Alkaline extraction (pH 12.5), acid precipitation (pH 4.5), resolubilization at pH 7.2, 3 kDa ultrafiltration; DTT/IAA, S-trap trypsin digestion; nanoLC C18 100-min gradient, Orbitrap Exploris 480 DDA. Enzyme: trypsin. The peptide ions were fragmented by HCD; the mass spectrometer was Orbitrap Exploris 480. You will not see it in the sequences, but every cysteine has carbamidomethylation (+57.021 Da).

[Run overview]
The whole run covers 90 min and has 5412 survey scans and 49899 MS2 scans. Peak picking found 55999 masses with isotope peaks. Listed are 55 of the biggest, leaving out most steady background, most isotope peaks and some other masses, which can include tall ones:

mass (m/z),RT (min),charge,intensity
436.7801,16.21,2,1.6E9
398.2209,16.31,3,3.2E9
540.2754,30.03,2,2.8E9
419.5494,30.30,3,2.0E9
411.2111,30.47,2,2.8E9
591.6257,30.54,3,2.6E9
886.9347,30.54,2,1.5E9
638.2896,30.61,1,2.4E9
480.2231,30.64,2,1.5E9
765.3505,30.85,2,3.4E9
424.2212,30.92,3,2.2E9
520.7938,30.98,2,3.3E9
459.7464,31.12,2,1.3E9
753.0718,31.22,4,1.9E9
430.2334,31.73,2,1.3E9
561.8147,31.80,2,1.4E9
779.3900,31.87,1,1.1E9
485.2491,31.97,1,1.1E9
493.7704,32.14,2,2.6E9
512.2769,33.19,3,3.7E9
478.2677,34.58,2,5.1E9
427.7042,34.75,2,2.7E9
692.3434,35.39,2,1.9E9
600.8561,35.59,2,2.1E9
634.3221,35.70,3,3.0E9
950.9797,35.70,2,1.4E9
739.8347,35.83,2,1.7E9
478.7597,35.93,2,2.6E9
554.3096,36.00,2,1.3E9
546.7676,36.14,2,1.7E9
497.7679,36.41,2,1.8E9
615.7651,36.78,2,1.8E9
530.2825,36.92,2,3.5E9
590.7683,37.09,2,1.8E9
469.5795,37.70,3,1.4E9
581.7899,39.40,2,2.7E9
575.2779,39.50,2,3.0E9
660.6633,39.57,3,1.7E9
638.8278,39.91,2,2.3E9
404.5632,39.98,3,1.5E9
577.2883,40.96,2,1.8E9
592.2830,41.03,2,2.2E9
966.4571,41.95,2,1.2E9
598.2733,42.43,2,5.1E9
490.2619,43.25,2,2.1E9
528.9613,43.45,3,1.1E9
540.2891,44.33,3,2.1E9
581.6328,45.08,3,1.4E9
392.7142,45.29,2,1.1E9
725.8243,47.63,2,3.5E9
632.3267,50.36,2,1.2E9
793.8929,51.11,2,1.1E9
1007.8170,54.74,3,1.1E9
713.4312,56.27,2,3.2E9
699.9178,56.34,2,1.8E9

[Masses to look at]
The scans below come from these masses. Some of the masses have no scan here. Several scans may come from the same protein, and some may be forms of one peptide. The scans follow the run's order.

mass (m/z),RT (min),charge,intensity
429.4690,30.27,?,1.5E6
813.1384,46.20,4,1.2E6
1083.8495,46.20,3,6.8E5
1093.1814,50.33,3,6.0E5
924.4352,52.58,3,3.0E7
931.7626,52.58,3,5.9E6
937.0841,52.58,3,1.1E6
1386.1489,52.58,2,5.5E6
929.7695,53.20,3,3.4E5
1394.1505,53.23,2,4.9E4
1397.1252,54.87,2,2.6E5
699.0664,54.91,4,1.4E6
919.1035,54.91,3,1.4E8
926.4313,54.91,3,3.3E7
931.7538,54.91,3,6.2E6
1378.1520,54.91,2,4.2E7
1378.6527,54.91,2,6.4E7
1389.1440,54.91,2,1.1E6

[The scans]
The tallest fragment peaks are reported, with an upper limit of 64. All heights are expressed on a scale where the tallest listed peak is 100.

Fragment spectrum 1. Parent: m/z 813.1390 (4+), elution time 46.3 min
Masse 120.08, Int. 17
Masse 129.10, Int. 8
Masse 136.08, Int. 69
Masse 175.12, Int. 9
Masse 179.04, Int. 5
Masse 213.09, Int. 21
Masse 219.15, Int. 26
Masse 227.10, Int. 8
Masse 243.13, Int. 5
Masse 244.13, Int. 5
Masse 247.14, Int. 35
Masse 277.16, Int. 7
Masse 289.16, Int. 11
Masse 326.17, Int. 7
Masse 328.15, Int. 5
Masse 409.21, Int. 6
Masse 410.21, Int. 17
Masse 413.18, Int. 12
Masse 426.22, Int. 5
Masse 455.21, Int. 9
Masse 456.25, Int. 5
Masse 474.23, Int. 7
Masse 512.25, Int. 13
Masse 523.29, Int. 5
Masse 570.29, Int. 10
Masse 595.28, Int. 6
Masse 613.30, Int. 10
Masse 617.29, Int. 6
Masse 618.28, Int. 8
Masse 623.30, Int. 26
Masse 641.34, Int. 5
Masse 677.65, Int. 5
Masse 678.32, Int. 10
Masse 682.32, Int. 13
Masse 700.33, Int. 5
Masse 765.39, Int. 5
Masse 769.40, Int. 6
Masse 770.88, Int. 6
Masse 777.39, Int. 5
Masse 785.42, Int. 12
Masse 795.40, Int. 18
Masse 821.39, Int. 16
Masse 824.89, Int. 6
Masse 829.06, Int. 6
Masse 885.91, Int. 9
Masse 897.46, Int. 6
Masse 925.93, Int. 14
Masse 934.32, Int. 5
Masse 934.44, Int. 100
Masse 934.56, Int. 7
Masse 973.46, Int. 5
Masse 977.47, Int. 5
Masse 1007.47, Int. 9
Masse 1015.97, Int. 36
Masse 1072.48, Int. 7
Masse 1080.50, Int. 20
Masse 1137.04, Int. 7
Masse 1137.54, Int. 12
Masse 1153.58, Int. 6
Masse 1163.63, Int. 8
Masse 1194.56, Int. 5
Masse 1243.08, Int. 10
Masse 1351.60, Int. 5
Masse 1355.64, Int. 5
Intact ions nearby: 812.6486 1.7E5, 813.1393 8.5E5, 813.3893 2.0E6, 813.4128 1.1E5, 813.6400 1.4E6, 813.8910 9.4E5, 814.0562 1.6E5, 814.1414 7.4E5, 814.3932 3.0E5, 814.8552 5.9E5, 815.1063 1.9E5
Candidates, best first:
  VFYLAGNPDIEYPETMQQQQQQKSHGGR: 99%
From: Glycinin G4 (GY4, P02858)
Annotation:
175.12,y1+ +R
289.16,y3+ +GG
426.22,y4+ +H
641.34,y6+ +KS
769.40,y7+ +Q
897.46,y8+ +Q
1153.58,y10+ +QQ
770.88,y13++ +MQQ
821.39,y14++ +T
885.91,y15++ +E
934.44,y16++ +P
623.30,y16+++
1015.97,y17++ +Y
677.65,y17+++
1080.50,y18++ +E
1137.04,y19++ +I
1194.56,y20++ +D
1243.08,y21++ +P
829.06,y21+++
247.14,b2+ +VF
410.21,b3+ +Y
523.29,b4+ +L
765.39,b7+ +AGN
977.47,b9+ +PD
925.93,y16-NH3++
1007.47,y17-NH3++
219.15,a2+
213.09,internal-PD
227.10,internal-PE
243.13,internal-IE
277.16,internal-YL
326.17,internal-PDI
328.15,internal-PET
455.21,internal-PDIE
618.28,internal-PDIEY
120.08,imm(F)
136.08,imm(Y)
1137.54,y19++ M+1

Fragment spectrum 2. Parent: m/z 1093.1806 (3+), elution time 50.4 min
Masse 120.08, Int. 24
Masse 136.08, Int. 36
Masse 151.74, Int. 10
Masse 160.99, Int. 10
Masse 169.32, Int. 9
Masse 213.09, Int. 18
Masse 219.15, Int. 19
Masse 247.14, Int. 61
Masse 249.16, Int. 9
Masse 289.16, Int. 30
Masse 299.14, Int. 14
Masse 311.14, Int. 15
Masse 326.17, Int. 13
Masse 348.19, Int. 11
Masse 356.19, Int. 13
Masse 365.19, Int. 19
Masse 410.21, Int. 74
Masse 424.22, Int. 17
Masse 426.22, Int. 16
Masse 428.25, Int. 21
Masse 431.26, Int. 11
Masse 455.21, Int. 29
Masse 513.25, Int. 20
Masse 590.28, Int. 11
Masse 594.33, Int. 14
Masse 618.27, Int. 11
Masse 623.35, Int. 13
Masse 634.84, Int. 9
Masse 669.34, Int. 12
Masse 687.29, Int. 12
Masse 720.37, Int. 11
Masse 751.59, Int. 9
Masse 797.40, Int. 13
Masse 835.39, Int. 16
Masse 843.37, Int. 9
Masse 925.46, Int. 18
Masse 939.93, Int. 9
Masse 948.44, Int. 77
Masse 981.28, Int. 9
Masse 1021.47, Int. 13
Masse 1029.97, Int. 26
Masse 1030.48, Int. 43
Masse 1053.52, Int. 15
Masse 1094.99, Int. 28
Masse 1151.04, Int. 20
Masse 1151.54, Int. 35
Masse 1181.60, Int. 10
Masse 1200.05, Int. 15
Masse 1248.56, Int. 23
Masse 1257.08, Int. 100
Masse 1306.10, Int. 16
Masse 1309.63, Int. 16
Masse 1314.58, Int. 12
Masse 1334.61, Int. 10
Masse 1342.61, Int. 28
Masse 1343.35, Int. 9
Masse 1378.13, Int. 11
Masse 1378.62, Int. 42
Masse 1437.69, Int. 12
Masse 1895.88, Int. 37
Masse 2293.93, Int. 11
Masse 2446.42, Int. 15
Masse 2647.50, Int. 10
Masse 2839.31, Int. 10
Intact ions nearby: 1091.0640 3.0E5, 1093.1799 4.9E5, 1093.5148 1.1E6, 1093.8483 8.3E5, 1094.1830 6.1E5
Compared with scan 1, this peptide measures about 27.99 Da heavier. Shared peaks include scan 1's b2+, b3+, y3+ and y4+. Shifted by that mass, divided by the ion's charge: scan 1's y6+ to 669.34, y7+ to 797.40, y8+ to 925.46, y14++ to 835.39, y16++ to 948.44.
Candidates, best first:
  VFYLAGNPDIEYPETMQQQQQQK(fo)SHGGR: 90%
From: Glycinin G4 (GY4, P02858)
Annotation:
289.16,y3+ +GGR
426.22,y4+ +H
513.25,y5+ +S
669.34,y6+ +K(fo)
797.40,y7+ +Q
925.46,y8+ +Q
1053.52,y9+ +Q
1309.63,y11+ +QQ
1437.69,y12+ +Q
835.39,y14++ +TM
1895.88,y16+ +PE
948.44,y16++
1029.97,y17++ +Y
1151.04,y19++ +IE
1257.08,y21++ +PD
1342.61,y23++ +GN
1378.13,y24++ +A
247.14,b2+ +VF
410.21,b3+ +Y
594.33,b5+ +LA
326.17,y6-H2O++
939.93,y16-NH3++
1021.47,y17-NH3++
1200.05,y20-NH3++
1248.56,y21-NH3++
219.15,a2+
213.09,internal-PD
311.14,internal-FY
348.19,internal-YLA
356.19,internal-LAGN
424.22,internal-FYL
455.21,internal-PDIE
618.27,internal-PDIEY
120.08,imm(F)
136.08,imm(Y)
1030.48,y17++ M+1
1151.54,y19++ M+1

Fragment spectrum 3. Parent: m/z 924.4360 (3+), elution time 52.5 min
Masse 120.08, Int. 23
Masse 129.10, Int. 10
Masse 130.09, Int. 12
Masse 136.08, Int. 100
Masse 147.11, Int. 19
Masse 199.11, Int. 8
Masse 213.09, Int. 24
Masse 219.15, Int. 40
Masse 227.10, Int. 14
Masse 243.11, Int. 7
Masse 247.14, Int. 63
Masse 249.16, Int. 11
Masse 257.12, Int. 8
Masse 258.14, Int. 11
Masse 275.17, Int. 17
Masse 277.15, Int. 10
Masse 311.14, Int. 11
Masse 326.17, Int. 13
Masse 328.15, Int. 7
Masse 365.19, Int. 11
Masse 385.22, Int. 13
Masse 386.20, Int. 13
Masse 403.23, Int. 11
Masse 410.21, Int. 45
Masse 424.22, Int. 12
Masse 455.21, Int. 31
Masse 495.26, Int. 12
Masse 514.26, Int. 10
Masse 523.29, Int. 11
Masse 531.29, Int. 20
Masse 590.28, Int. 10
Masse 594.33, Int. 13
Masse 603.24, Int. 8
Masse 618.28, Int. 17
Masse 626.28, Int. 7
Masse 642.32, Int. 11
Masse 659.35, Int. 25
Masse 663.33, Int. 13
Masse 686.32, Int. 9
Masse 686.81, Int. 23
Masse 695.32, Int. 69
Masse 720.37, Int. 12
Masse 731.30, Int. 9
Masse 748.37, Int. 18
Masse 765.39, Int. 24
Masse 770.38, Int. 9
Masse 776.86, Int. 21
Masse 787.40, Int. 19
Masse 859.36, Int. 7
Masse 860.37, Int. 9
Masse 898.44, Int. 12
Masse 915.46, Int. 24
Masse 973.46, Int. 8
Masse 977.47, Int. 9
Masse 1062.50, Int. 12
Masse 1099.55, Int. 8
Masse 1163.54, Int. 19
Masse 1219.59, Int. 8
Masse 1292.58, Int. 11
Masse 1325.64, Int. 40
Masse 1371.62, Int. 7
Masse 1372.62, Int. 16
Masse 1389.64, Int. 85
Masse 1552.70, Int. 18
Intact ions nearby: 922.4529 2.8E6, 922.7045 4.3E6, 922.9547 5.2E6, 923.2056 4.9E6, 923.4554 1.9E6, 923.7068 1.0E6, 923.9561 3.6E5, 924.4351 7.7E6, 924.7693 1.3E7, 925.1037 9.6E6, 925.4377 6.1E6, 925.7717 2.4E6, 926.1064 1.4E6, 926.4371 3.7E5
Against scan 1, this peptide measures about 478.24 Da lighter. Shared peaks include that scan's b2+, b3+, b4+, b7+ and b9+. Moved by the same mass, divided by the ion's charge: that scan's y16++ to 695.32 (y11++ here), y17++ to 776.86 (y12++ here).
Candidates, best first:
  VFYLAGNPDIEYPETM(ox)QQQQQQK: 99%
From: Glycinin G4 (GY4, P02858)
Annotation:
147.11,y1+ +K
275.17,y2+ +Q
403.23,y3+ +Q
531.29,y4+ +Q
659.35,y5+ +Q
787.40,y6+ +Q
915.46,y7+ +Q
1062.50,y8+ +M(ox)
1163.54,y9+ +T
1292.58,y10+ +E
1389.64,y11+ +P
695.32,y11++
1552.70,y12+ +Y
776.86,y12++
247.14,b2+ +VF
410.21,b3+ +Y
523.29,b4+ +L
594.33,b5+ +A
765.39,b7+ +GN
977.47,b9+ +PD
1219.59,b11+ +IE
129.10,y1-H2O+
130.09,y1-NH3+
258.14,y2-NH3+
385.22,y3-H2O+
386.20,y3-NH3+
514.26,y4-NH3+
642.32,y5-NH3+
770.38,y6-NH3+
898.44,y7-NH3+
1099.55,y9-CH4SO+
1325.64,y11-CH4SO+
1371.62,y11-H2O+
1372.62,y11-NH3+
663.33,y11-CH4SO++
686.32,y11-H2O++
686.81,y11-NH3++
748.37,b7-NH3+
219.15,a2+
199.11,internal-PE-CO
213.09,internal-PD
227.10,internal-PE
243.11,internal-AGN
249.16,internal-YL-CO
257.12,internal-QQ
277.15,internal-YL
311.14,internal-FY
326.17,internal-PDI
328.15,internal-PET
424.22,internal-FYL
455.21,internal-PDIE
495.26,internal-FYLA
603.24,internal-PETM(ox)Q
618.28,internal-PDIEY
731.30,internal-PETM(ox)QQ
120.08,imm(F)
136.08,imm(Y)

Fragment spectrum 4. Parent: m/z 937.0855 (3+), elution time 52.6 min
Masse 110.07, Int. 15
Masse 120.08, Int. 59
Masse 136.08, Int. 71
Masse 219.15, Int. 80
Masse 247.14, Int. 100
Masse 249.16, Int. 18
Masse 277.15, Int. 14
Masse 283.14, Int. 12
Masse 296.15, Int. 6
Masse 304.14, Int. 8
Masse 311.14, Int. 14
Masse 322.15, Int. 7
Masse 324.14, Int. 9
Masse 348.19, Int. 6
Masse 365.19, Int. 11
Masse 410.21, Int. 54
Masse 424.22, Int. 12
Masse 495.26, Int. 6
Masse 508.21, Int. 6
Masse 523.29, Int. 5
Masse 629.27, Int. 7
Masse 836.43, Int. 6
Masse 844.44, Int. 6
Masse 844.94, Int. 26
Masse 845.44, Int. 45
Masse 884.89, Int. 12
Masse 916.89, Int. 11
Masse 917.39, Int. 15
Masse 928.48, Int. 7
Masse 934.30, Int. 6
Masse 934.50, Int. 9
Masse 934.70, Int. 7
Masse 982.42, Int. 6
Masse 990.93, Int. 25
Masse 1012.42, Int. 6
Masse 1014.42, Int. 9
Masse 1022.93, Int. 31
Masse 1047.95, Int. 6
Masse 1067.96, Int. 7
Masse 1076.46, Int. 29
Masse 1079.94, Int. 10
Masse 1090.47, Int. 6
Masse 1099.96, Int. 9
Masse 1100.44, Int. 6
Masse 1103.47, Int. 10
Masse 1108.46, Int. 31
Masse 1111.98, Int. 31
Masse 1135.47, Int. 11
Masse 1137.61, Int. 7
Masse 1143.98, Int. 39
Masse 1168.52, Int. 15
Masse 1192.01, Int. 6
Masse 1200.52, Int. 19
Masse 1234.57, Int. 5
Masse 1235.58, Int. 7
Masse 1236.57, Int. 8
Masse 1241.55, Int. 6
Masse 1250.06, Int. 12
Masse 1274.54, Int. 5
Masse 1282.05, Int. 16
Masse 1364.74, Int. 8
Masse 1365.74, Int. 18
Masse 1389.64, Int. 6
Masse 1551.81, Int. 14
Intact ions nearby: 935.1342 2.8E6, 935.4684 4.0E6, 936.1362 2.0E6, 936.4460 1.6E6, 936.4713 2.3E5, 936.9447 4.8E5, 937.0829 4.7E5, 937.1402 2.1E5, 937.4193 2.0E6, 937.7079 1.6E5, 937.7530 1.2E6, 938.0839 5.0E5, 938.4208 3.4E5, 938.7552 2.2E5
Candidates, best first:
  VFYLAGNPDIEYPETM(ox)QQQQQQK with a calcium ion in place of two protons (+37.947 Da); the site is not settled: 35%
From: Glycinin G4 (GY4, P02858), if the peptide is right
Annotation:
916.89,y14++
1022.93,y16++ +PD
1079.94,y17++ +N
1108.46,y18++ +G
1143.98,y19++ +A
1200.52,y20++ +L
1282.05,y21++ +Y
247.14,b2+ +VF
410.21,b3+ +Y
523.29,b4+ +L
884.89,y14-CH4SO++
990.93,y16-CH4SO++
1014.42,y16-NH3++
1047.95,y17-CH4SO++
1076.46,y18-CH4SO++
1099.96,y18-NH3++
1111.98,y19-CH4SO++
1135.47,y19-NH3++
1168.52,y20-CH4SO++
1192.01,y20-NH3++
1250.06,y21-CH4SO++
219.15,a2+
249.16,internal-YL-CO
277.15,internal-YL
283.14,internal-FY-CO
311.14,internal-FY
348.19,internal-YLA
424.22,internal-FYL
495.26,internal-FYLA
120.08,imm(F)
136.08,imm(Y)
917.39,y14++ M+1

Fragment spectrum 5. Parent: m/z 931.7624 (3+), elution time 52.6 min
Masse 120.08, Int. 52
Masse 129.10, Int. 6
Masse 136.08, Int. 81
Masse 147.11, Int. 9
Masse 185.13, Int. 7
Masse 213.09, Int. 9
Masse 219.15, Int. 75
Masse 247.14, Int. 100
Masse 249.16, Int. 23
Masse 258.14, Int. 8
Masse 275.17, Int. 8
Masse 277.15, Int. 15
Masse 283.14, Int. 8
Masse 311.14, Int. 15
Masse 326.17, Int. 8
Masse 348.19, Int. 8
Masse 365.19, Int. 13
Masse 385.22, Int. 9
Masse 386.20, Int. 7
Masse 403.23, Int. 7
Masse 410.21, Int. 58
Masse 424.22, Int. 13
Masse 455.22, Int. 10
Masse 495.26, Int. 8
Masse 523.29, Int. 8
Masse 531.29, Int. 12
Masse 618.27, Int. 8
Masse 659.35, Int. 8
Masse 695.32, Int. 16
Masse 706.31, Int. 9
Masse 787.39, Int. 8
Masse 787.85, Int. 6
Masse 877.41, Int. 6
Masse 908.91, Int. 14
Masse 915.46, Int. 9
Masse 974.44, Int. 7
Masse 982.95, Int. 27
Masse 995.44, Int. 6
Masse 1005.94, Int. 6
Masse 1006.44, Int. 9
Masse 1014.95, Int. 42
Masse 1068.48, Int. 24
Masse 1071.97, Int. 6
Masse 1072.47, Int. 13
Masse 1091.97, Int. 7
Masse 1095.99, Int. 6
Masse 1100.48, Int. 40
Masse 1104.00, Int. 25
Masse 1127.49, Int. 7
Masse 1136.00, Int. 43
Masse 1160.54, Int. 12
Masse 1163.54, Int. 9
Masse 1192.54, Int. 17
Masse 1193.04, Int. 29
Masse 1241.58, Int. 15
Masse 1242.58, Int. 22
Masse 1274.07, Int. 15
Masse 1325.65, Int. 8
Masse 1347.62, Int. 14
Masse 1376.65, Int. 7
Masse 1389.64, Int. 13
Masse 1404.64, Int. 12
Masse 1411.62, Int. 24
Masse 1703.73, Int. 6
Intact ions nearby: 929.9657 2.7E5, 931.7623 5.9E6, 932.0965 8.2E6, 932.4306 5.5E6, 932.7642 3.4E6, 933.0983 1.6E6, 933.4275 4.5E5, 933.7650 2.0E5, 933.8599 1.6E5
Relative to scan 3, this peptide measures about 21.98 Da heavier. The peaks in common include scan 3's y2+, y3+, y4+, y5+, y7+, y9+, y11+ and y11++. Shifted by that mass: that scan's b11+ to 1241.58.
Candidates, best first:
  VFYLAGNPDIEYPETM(ox)QQQQQQK with a sodium ion in place of a proton (+21.982 Da) (unlocalised): 90%
From: Glycinin G4 (GY4, P02858)
Annotation:
147.11,y1+ +K
275.17,y2+ +Q
403.23,y3+ +Q
531.29,y4+ +Q
659.35,y5+ +Q
915.46,y7+ +QQ
1163.54,y9+ +TM(ox)
1389.64,y11+ +PE
695.32,y11++
1703.73,y13+ +E(na)Y
908.91,y14++ +I
1014.95,y16++ +PD
1071.97,y17++ +N
1100.48,y18++ +G
1136.00,y19++ +A
1192.54,y20++ +L
1274.07,y21++ +Y
247.14,b2+ +VF
410.21,b3+ +Y
523.29,b4+ +L
1241.58,b11+
1404.64,b12+ +Y
129.10,y1-H2O+
258.14,y2-NH3+
385.22,y3-H2O+
386.20,y3-NH3+
1325.65,y11-CH4SO+
982.95,y16-CH4SO++
1005.94,y16-H2O++
1006.44,y16-NH3++
1068.48,y18-CH4SO++
1091.97,y18-NH3++
1104.00,y19-CH4SO++
1127.49,y19-NH3++
1160.54,y20-CH4SO++
219.15,a2+
1376.65,a12+
185.13,internal-LA
213.09,internal-PD
249.16,internal-YL-CO
277.15,internal-YL
283.14,internal-FY-CO
311.14,internal-FY
326.17,internal-PDI
348.19,internal-YLA
424.22,internal-FYL
495.26,internal-FYLA
120.08,imm(F)
136.08,imm(Y)
1072.47,y17++ M+1
1193.04,y20++ M+1
1242.58,b11+ M+1

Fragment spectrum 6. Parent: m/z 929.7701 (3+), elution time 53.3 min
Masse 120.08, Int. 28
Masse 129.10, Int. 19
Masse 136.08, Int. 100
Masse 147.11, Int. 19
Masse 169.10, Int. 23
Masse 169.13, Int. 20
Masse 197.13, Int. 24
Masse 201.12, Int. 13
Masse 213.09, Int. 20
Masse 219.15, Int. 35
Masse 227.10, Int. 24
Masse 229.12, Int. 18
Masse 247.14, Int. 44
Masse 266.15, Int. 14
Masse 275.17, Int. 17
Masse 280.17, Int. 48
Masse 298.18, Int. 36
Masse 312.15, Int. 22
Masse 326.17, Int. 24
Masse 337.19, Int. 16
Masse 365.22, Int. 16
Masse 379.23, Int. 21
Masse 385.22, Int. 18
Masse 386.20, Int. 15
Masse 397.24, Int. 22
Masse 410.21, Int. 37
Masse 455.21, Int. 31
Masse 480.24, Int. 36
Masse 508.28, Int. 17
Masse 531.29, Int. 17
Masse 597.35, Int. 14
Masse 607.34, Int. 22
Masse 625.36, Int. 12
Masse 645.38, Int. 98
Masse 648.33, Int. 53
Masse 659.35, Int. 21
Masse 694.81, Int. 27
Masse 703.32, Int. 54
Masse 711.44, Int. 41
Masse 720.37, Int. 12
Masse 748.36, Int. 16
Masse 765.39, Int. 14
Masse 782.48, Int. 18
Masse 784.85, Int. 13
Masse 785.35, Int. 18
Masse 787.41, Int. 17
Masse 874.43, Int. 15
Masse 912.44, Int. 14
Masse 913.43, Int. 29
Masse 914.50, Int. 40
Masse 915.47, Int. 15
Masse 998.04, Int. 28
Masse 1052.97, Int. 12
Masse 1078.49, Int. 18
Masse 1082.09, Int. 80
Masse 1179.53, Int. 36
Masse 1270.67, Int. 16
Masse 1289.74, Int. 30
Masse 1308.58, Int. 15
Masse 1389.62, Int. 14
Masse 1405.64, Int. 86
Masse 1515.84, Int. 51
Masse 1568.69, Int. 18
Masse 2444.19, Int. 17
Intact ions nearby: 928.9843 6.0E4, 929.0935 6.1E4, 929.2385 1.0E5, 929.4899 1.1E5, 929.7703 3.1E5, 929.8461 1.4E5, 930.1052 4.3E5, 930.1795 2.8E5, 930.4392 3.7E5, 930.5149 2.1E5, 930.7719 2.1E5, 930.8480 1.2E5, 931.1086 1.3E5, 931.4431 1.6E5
Relative to scan 3, this peptide measures about 16.00 Da heavier. The peaks in common include that scan's b3+, b7+, y1+, y2+, y4+, y5+, y6+ and y7+. Moved by the same mass, divided by the ion's charge: that scan's y8+ to 1078.49, y9+ to 1179.53, y10+ to 1308.58, y11+ to 1405.64, y11++ to 703.32.
Candidates, best first:
  VFYLAGNPDIEYPETM(diox)QQQQQQK: 90%
From: Glycinin G4 (GY4, P02858)
Annotation:
147.11,y1+ +K
275.17,y2+ +Q
531.29,y4+ +QQ
266.15,y4++
659.35,y5+ +Q
787.41,y6+ +Q
915.47,y7+ +Q
1078.49,y8+ +M(diox)
1179.53,y9+ +T
1308.58,y10+ +E
1405.64,y11+ +P
703.32,y11++
1568.69,y12+ +Y
784.85,y12++
247.14,b2+ +VF
410.21,b3+ +Y
765.39,b7+
129.10,y1-H2O+
385.22,y3-H2O+
386.20,y3-NH3+
694.81,y11-NH3++
748.36,b7-NH3+
219.15,a2+
326.17,internal-PDI
455.21,internal-PDIE
120.08,imm(F)
136.08,imm(Y)
785.35,y12++ M+1

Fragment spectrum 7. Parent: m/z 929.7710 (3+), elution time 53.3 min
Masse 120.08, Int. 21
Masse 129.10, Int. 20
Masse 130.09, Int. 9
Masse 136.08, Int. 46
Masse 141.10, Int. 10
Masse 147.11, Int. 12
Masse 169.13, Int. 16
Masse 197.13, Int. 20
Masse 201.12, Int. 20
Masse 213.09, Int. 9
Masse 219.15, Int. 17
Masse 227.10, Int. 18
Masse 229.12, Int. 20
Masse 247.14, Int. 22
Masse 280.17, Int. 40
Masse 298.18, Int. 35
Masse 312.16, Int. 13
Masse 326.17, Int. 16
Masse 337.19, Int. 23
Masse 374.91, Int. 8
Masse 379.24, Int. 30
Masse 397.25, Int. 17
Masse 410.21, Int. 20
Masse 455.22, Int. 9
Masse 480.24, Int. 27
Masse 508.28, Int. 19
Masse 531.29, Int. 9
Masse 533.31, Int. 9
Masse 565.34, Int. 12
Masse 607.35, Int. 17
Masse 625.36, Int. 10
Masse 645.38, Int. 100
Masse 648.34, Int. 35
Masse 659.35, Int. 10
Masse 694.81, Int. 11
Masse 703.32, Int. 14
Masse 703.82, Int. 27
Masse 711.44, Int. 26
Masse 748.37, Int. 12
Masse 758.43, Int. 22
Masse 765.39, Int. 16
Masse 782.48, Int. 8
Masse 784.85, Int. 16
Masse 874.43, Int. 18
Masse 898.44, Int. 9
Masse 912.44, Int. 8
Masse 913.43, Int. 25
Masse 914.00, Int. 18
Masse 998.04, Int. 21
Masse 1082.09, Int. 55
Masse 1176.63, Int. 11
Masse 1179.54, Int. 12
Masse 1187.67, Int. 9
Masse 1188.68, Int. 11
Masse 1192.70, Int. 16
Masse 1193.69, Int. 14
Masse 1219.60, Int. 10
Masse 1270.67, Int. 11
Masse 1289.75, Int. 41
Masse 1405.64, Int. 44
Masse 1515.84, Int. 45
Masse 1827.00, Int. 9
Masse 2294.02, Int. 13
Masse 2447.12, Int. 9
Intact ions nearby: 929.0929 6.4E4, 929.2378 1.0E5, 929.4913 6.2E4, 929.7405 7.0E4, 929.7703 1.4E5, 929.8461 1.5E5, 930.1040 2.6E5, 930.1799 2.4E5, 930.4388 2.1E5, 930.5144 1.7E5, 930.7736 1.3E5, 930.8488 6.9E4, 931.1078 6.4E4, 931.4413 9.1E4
Candidates, best first:
  VFYLAGNPDIEYPETM(diox)QQQQQQK: 40%
From: Glycinin G4 (GY4, P02858), if the peptide is right
Annotation:
147.11,y1+ +K
531.29,y4+ +QQQ
659.35,y5+ +Q
1179.54,y9+
1405.64,y11+ +PE
703.32,y11++
784.85,y12++ +Y
247.14,b2+ +VF
410.21,b3+ +Y
765.39,b7+
1219.60,b11+
129.10,y1-H2O+
130.09,y1-NH3+
898.44,y7-NH3+
694.81,y11-NH3++
748.37,b7-NH3+
219.15,a2+
326.17,internal-PDI
455.22,internal-PDIE
120.08,imm(F)
136.08,imm(Y)

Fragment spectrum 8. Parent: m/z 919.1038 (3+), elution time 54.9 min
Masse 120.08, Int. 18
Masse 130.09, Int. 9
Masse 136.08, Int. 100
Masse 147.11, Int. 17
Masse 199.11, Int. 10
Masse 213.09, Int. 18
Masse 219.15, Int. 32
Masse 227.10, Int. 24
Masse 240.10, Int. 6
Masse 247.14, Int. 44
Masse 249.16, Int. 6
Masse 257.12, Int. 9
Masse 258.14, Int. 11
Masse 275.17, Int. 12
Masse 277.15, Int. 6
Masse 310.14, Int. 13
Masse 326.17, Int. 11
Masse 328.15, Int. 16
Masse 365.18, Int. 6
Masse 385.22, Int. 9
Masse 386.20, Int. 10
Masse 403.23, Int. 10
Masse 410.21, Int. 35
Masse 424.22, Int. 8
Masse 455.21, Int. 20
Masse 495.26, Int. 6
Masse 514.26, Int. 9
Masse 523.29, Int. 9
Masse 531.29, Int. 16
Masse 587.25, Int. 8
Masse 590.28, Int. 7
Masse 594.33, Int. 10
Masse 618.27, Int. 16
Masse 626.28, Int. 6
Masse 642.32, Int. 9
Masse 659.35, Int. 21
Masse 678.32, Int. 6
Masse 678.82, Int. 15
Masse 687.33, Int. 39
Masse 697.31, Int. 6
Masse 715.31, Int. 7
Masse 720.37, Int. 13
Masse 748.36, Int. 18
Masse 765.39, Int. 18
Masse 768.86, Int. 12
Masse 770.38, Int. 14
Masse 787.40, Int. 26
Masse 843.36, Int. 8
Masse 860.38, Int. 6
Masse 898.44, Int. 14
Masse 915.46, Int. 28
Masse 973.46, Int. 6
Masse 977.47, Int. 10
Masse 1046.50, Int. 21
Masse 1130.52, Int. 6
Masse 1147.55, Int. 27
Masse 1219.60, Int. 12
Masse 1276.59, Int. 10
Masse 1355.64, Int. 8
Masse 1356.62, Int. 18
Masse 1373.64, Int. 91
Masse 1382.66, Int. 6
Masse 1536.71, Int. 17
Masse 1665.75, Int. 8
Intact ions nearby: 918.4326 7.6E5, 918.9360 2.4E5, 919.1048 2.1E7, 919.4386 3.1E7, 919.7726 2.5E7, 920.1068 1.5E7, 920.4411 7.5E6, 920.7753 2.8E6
Against scan 3, this peptide measures about 16.00 Da lighter. The peaks in common include scan 3's b11+, y1+, y2+, y3+, y4+, y5+, y6+ and y7+. Shifted by that mass, divided by the ion's charge: that scan's y8+ to 1046.50, y9+ to 1147.55, y10+ to 1276.59, y11+ to 1373.64, y11++ to 687.33.
Candidates, best first:
  VFYLAGNPDIEYPETMQQQQQQK: 99%
From: Glycinin G4 (GY4, P02858)
Annotation:
147.11,y1+ +K
275.17,y2+ +Q
403.23,y3+ +Q
531.29,y4+ +Q
659.35,y5+ +Q
787.40,y6+ +Q
915.46,y7+ +Q
1046.50,y8+ +M
1147.55,y9+ +T
1276.59,y10+ +E
1373.64,y11+ +P
687.33,y11++
1536.71,y12+ +Y
768.86,y12++
1665.75,y13+ +E
247.14,b2+ +VF
410.21,b3+ +Y
523.29,b4+ +L
594.33,b5+ +A
765.39,b7+ +GN
977.47,b9+ +PD
1219.60,b11+ +IE
1382.66,b12+ +Y
130.09,y1-NH3+
258.14,y2-NH3+
385.22,y3-H2O+
386.20,y3-NH3+
514.26,y4-NH3+
642.32,y5-NH3+
770.38,y6-NH3+
898.44,y7-NH3+
1130.52,y9-NH3+
1355.64,y11-H2O+
1356.62,y11-NH3+
678.32,y11-H2O++
678.82,y11-NH3++
748.36,b7-NH3+
219.15,a2+
199.11,internal-PE-CO
213.09,internal-PD
227.10,internal-PE
249.16,internal-YL-CO
257.12,internal-QQ
277.15,internal-YL
310.14,internal-PET-H2O
326.17,internal-PDI
328.15,internal-PET
424.22,internal-FYL
455.21,internal-PDIE
495.26,internal-FYLA
587.25,internal-PETMQ
618.27,internal-PDIEY
715.31,internal-PETMQQ
120.08,imm(F)
136.08,imm(Y)

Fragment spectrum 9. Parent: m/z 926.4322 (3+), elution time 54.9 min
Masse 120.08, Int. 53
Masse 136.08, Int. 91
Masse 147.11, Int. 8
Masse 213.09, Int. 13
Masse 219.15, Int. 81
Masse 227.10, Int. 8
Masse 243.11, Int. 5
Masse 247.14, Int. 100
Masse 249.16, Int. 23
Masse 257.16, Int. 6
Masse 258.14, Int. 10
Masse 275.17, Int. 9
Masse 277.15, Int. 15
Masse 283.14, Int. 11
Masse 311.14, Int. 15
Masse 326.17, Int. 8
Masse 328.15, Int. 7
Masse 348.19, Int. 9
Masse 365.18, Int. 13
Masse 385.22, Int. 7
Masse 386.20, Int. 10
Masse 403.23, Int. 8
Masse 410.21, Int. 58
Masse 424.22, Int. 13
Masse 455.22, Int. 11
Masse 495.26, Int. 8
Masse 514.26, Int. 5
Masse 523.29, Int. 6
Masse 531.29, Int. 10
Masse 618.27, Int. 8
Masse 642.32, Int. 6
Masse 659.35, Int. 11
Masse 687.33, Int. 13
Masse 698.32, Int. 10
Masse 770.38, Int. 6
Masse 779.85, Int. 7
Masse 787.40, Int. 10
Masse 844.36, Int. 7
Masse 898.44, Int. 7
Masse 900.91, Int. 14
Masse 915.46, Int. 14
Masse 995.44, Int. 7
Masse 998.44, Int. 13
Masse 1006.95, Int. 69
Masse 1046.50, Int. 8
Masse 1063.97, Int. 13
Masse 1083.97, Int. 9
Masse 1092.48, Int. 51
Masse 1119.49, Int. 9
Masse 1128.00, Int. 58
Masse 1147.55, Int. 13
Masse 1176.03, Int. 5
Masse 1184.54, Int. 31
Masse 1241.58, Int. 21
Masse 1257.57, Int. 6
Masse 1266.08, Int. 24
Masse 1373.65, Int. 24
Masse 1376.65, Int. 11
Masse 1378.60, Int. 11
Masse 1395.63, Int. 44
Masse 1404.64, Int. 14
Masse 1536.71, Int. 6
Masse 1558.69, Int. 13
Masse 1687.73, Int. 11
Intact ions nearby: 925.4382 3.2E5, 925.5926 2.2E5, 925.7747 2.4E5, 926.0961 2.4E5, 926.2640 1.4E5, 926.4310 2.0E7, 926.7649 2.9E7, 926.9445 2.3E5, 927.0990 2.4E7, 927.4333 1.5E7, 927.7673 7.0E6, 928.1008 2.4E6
Against scan 5, this peptide measures about 15.99 Da lighter. The peaks in common include scan 5's b11+, b12+, y1+, y2+, y3+, y4+, y5+ and y7+. Shifted by that mass, divided by the ion's charge: that scan's y9+ to 1147.55, y11+ to 1373.65, y11++ to 687.33, y13+ to 1687.73, y14++ to 900.91.
Candidates, best first:
  VFYLAGNPDIEYPETMQQQQQQK with a sodium ion in place of a proton (+21.982 Da) (unlocalised): 90%
From: Glycinin G4 (GY4, P02858)
Annotation:
147.11,y1+ +K
275.17,y2+ +Q
403.23,y3+ +Q
531.29,y4+ +Q
659.35,y5+ +Q
787.40,y6+ +Q
915.46,y7+ +Q
1046.50,y8+ +M
1147.55,y9+ +T
1373.65,y11+ +PE
687.33,y11++
1536.71,y12+ +Y
1687.73,y13+ +E(na)
844.36,y13++
900.91,y14++ +I
1006.95,y16++ +PD
1063.97,y17++ +N
1092.48,y18++ +G
1128.00,y19++ +A
1184.54,y20++ +L
1266.08,y21++ +Y
247.14,b2+ +VF
410.21,b3+ +Y
523.29,b4+ +L
1241.58,b11+
1404.64,b12+ +Y
257.16,y2-H2O+
258.14,y2-NH3+
385.22,y3-H2O+
386.20,y3-NH3+
514.26,y4-NH3+
642.32,y5-NH3+
770.38,y6-NH3+
898.44,y7-NH3+
998.44,y16-NH3++
1083.97,y18-NH3++
1119.49,y19-NH3++
1176.03,y20-NH3++
1257.57,y21-NH3++
219.15,a2+
1376.65,a12+
213.09,internal-PD
227.10,internal-PE
243.11,internal-AGN
249.16,internal-YL-CO
277.15,internal-YL
283.14,internal-FY-CO
311.14,internal-FY
326.17,internal-PDI
328.15,internal-PET
348.19,internal-YLA
424.22,internal-FYL
495.26,internal-FYLA
120.08,imm(F)
136.08,imm(Y)

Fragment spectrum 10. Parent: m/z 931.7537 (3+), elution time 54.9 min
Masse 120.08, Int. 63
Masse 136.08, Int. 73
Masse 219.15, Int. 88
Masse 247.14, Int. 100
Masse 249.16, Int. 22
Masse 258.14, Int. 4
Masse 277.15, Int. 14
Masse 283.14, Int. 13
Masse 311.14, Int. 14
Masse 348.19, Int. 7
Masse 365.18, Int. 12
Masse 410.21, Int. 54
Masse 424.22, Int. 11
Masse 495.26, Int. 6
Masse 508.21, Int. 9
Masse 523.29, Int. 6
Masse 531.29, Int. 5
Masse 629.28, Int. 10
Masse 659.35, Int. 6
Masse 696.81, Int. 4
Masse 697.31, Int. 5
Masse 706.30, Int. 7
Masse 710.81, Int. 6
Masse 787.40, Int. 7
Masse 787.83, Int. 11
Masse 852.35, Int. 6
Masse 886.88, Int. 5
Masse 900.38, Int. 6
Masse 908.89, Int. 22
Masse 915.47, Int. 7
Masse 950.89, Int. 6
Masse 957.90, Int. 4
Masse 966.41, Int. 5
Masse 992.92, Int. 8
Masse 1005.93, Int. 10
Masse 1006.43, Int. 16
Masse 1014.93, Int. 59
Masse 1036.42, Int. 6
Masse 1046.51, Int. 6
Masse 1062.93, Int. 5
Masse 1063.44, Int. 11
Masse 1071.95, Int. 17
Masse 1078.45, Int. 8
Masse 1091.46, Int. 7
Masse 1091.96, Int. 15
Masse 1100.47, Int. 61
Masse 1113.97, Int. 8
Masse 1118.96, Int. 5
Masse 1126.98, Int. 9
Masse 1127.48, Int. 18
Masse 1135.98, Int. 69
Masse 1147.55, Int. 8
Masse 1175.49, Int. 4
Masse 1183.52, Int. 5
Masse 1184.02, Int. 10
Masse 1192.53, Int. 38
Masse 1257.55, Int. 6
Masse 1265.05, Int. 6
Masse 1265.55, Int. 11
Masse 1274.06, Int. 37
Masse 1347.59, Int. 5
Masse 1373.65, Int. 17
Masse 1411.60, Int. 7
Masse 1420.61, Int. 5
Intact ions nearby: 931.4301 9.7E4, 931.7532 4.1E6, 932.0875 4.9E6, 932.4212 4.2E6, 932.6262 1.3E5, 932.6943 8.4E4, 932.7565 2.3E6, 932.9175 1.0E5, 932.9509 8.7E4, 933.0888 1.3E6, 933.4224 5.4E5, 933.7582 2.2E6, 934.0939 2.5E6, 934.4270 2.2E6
Against scan 8, the neutral mass is about 37.95 Da heavier. Recurring here: that scan's b4+, y4+, y5+, y6+, y7+, y8+, y9+ and y11+. Shifted by that mass: that scan's b11+ to 1257.55, b12+ to 1420.61.
Candidates, best first:
  VFYLAGNPDIEYPETMQQQQQQK plus a calcium ion in place of two protons (+37.947 Da), site not determined: 90%
From: Glycinin G4 (GY4, P02858)
Annotation:
531.29,y4+
659.35,y5+ +Q
787.40,y6+ +Q
915.47,y7+ +Q
1046.51,y8+ +M
1147.55,y9+ +T
1373.65,y11+ +PE
852.35,y13++ +E(ca)Y
908.89,y14++ +I
966.41,y15++ +D
1014.93,y16++ +P
1071.95,y17++ +N
1100.47,y18++ +G
1135.98,y19++ +A
1192.53,y20++ +L
1274.06,y21++ +Y
1347.59,y22++ +F
247.14,b2+ +VF
410.21,b3+ +Y
523.29,b4+ +L
1257.55,b11+
1420.61,b12+ +Y
258.14,y2-NH3+
900.38,y14-NH3++
957.90,y15-NH3++
1005.93,y16-H2O++
1006.43,y16-NH3++
1063.44,y17-NH3++
1091.46,y18-H2O++
1091.96,y18-NH3++
1126.98,y19-H2O++
1127.48,y19-NH3++
1183.52,y20-H2O++
1184.02,y20-NH3++
1265.05,y21-H2O++
1265.55,y21-NH3++
219.15,a2+
249.16,internal-YL-CO
277.15,internal-YL
283.14,internal-FY-CO
311.14,internal-FY
348.19,internal-YLA
424.22,internal-FYL
495.26,internal-FYLA
120.08,imm(F)
136.08,imm(Y)

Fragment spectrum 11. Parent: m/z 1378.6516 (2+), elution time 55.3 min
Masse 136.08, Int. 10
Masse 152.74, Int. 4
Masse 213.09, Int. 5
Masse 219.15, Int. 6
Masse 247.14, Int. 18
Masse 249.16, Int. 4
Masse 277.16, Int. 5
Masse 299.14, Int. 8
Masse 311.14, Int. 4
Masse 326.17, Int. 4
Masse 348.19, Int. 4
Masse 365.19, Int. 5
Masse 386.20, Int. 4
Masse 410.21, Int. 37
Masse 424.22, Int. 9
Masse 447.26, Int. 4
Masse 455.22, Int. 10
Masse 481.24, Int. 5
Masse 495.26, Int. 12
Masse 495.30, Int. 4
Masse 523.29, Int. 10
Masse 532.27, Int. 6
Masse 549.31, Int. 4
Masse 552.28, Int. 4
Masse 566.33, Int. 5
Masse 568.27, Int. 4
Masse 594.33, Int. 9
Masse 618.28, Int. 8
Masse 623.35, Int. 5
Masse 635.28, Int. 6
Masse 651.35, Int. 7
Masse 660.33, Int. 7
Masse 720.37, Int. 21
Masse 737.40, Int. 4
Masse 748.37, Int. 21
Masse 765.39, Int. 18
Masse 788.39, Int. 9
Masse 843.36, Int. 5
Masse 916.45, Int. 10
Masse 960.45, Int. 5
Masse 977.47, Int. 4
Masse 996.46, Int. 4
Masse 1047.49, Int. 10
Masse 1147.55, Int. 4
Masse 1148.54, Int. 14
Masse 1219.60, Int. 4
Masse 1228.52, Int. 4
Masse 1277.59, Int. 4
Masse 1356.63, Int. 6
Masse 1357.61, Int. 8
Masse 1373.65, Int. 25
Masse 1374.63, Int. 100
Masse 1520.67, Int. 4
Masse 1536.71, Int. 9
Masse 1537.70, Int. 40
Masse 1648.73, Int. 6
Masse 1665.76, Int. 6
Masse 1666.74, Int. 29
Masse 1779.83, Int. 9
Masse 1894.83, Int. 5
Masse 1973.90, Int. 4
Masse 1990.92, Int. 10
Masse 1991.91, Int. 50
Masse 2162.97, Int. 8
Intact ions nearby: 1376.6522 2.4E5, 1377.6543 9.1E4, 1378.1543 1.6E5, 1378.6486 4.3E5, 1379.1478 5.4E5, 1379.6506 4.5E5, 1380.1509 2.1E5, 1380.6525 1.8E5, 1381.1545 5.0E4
Candidates, best first:
  VFYLAGNPDIEYPETMQQQQQQ(deam)K: 35%
  VFYLAGNPDIEYPETMQQQQQ(deam)QK: 35%
  VFYLAGNPDIEYPETMQQQQ(deam)QQK: 30%
The doubt is over which residue is modified.
From: Glycinin G4 (GY4, P02858)
Annotation for the first candidate:
532.27,y4+
660.33,y5+ +Q
788.39,y6+ +Q
916.45,y7+ +Q
1047.49,y8+ +M
1148.54,y9+ +T
1277.59,y10+ +E
1374.63,y11+ +P
1537.70,y12+ +Y
1666.74,y13+ +E
1779.83,y14+ +I
1991.91,y16+ +PD
996.46,y16++
2162.97,y18+ +GN
247.14,b2+ +VF
410.21,b3+ +Y
523.29,b4+ +L
594.33,b5+ +A
651.35,b6+ +G
765.39,b7+ +N
977.47,b9+ +PD
1219.60,b11+ +IE
386.20,y3-H2O+
1356.63,y11-H2O+
1357.61,y11-NH3+
1520.67,y12-NH3+
1648.73,y13-H2O+
1973.90,y16-H2O+
748.37,b7-NH3+
960.45,b9-NH3+
219.15,a2+
495.30,a4+
566.33,a5+
623.35,a6+
737.40,a7+
213.09,internal-PD
249.16,internal-YL-CO
277.16,internal-YL
311.14,internal-FY
326.17,internal-PDI
348.19,internal-YLA
424.22,internal-FYL
455.22,internal-PDIE
495.26,internal-FYLA
618.28,internal-PDIEY
136.08,imm(Y)

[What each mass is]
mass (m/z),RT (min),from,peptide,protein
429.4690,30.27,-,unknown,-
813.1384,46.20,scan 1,VFYLAGNPDIEYPETMQQQQQQKSHGGR,GY4
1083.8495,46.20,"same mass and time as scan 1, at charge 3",VFYLAGNPDIEYPETMQQQQQQKSHGGR,GY4
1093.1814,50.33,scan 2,VFYLAGNPDIEYPETMQQQQQQK(fo)SHGGR,GY4
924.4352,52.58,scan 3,VFYLAGNPDIEYPETM(ox)QQQQQQK,GY4
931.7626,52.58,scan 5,"VFYLAGNPDIEYPETM(ox)QQQQQQK and a sodium ion in place of a proton (+21.982 Da), position not fixed by the fragments",GY4
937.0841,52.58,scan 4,"VFYLAGNPDIEYPETM(ox)QQQQQQK and a calcium ion in place of two protons (+37.947 Da), position not fixed by the fragments (only a guess)","GY4, if the peptide is right"
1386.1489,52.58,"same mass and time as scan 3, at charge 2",VFYLAGNPDIEYPETM(ox)QQQQQQK,GY4
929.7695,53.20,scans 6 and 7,VFYLAGNPDIEYPETM(diox)QQQQQQK,GY4
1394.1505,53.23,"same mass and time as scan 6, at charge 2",VFYLAGNPDIEYPETM(diox)QQQQQQK,GY4
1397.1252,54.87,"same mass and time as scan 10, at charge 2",VFYLAGNPDIEYPETMQQQQQQK with a calcium ion in place of two protons (+37.947 Da); the site is not settled,GY4
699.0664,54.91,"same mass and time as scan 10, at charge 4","VFYLAGNPDIEYPETMQQQQQQK plus a calcium ion in place of two protons (+37.947 Da), site not determined",GY4
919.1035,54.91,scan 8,VFYLAGNPDIEYPETMQQQQQQK,GY4
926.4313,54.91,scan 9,"VFYLAGNPDIEYPETMQQQQQQK and a sodium ion in place of a proton (+21.982 Da), position not fixed by the fragments",GY4
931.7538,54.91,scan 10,"VFYLAGNPDIEYPETMQQQQQQK plus a calcium ion in place of two protons (+37.947 Da), site not determined",GY4
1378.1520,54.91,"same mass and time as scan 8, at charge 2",VFYLAGNPDIEYPETMQQQQQQK,GY4
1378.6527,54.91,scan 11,VFYLAGNPDIEYPETMQQQQQQ(deam)K (site uncertain),GY4
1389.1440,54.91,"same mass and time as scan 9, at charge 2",VFYLAGNPDIEYPETMQQQQQQK with a sodium ion in place of a proton (+21.982 Da); the site is not settled,GY4

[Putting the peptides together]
- Scans 1, 2, 3, 5, 6, 8, 9, 10 and 11: 2 peptides of Glycinin G4 (GY4, P02858). These scans cover residues 186-213 of its 563 residues. Scans 4 and 7 may belong here too.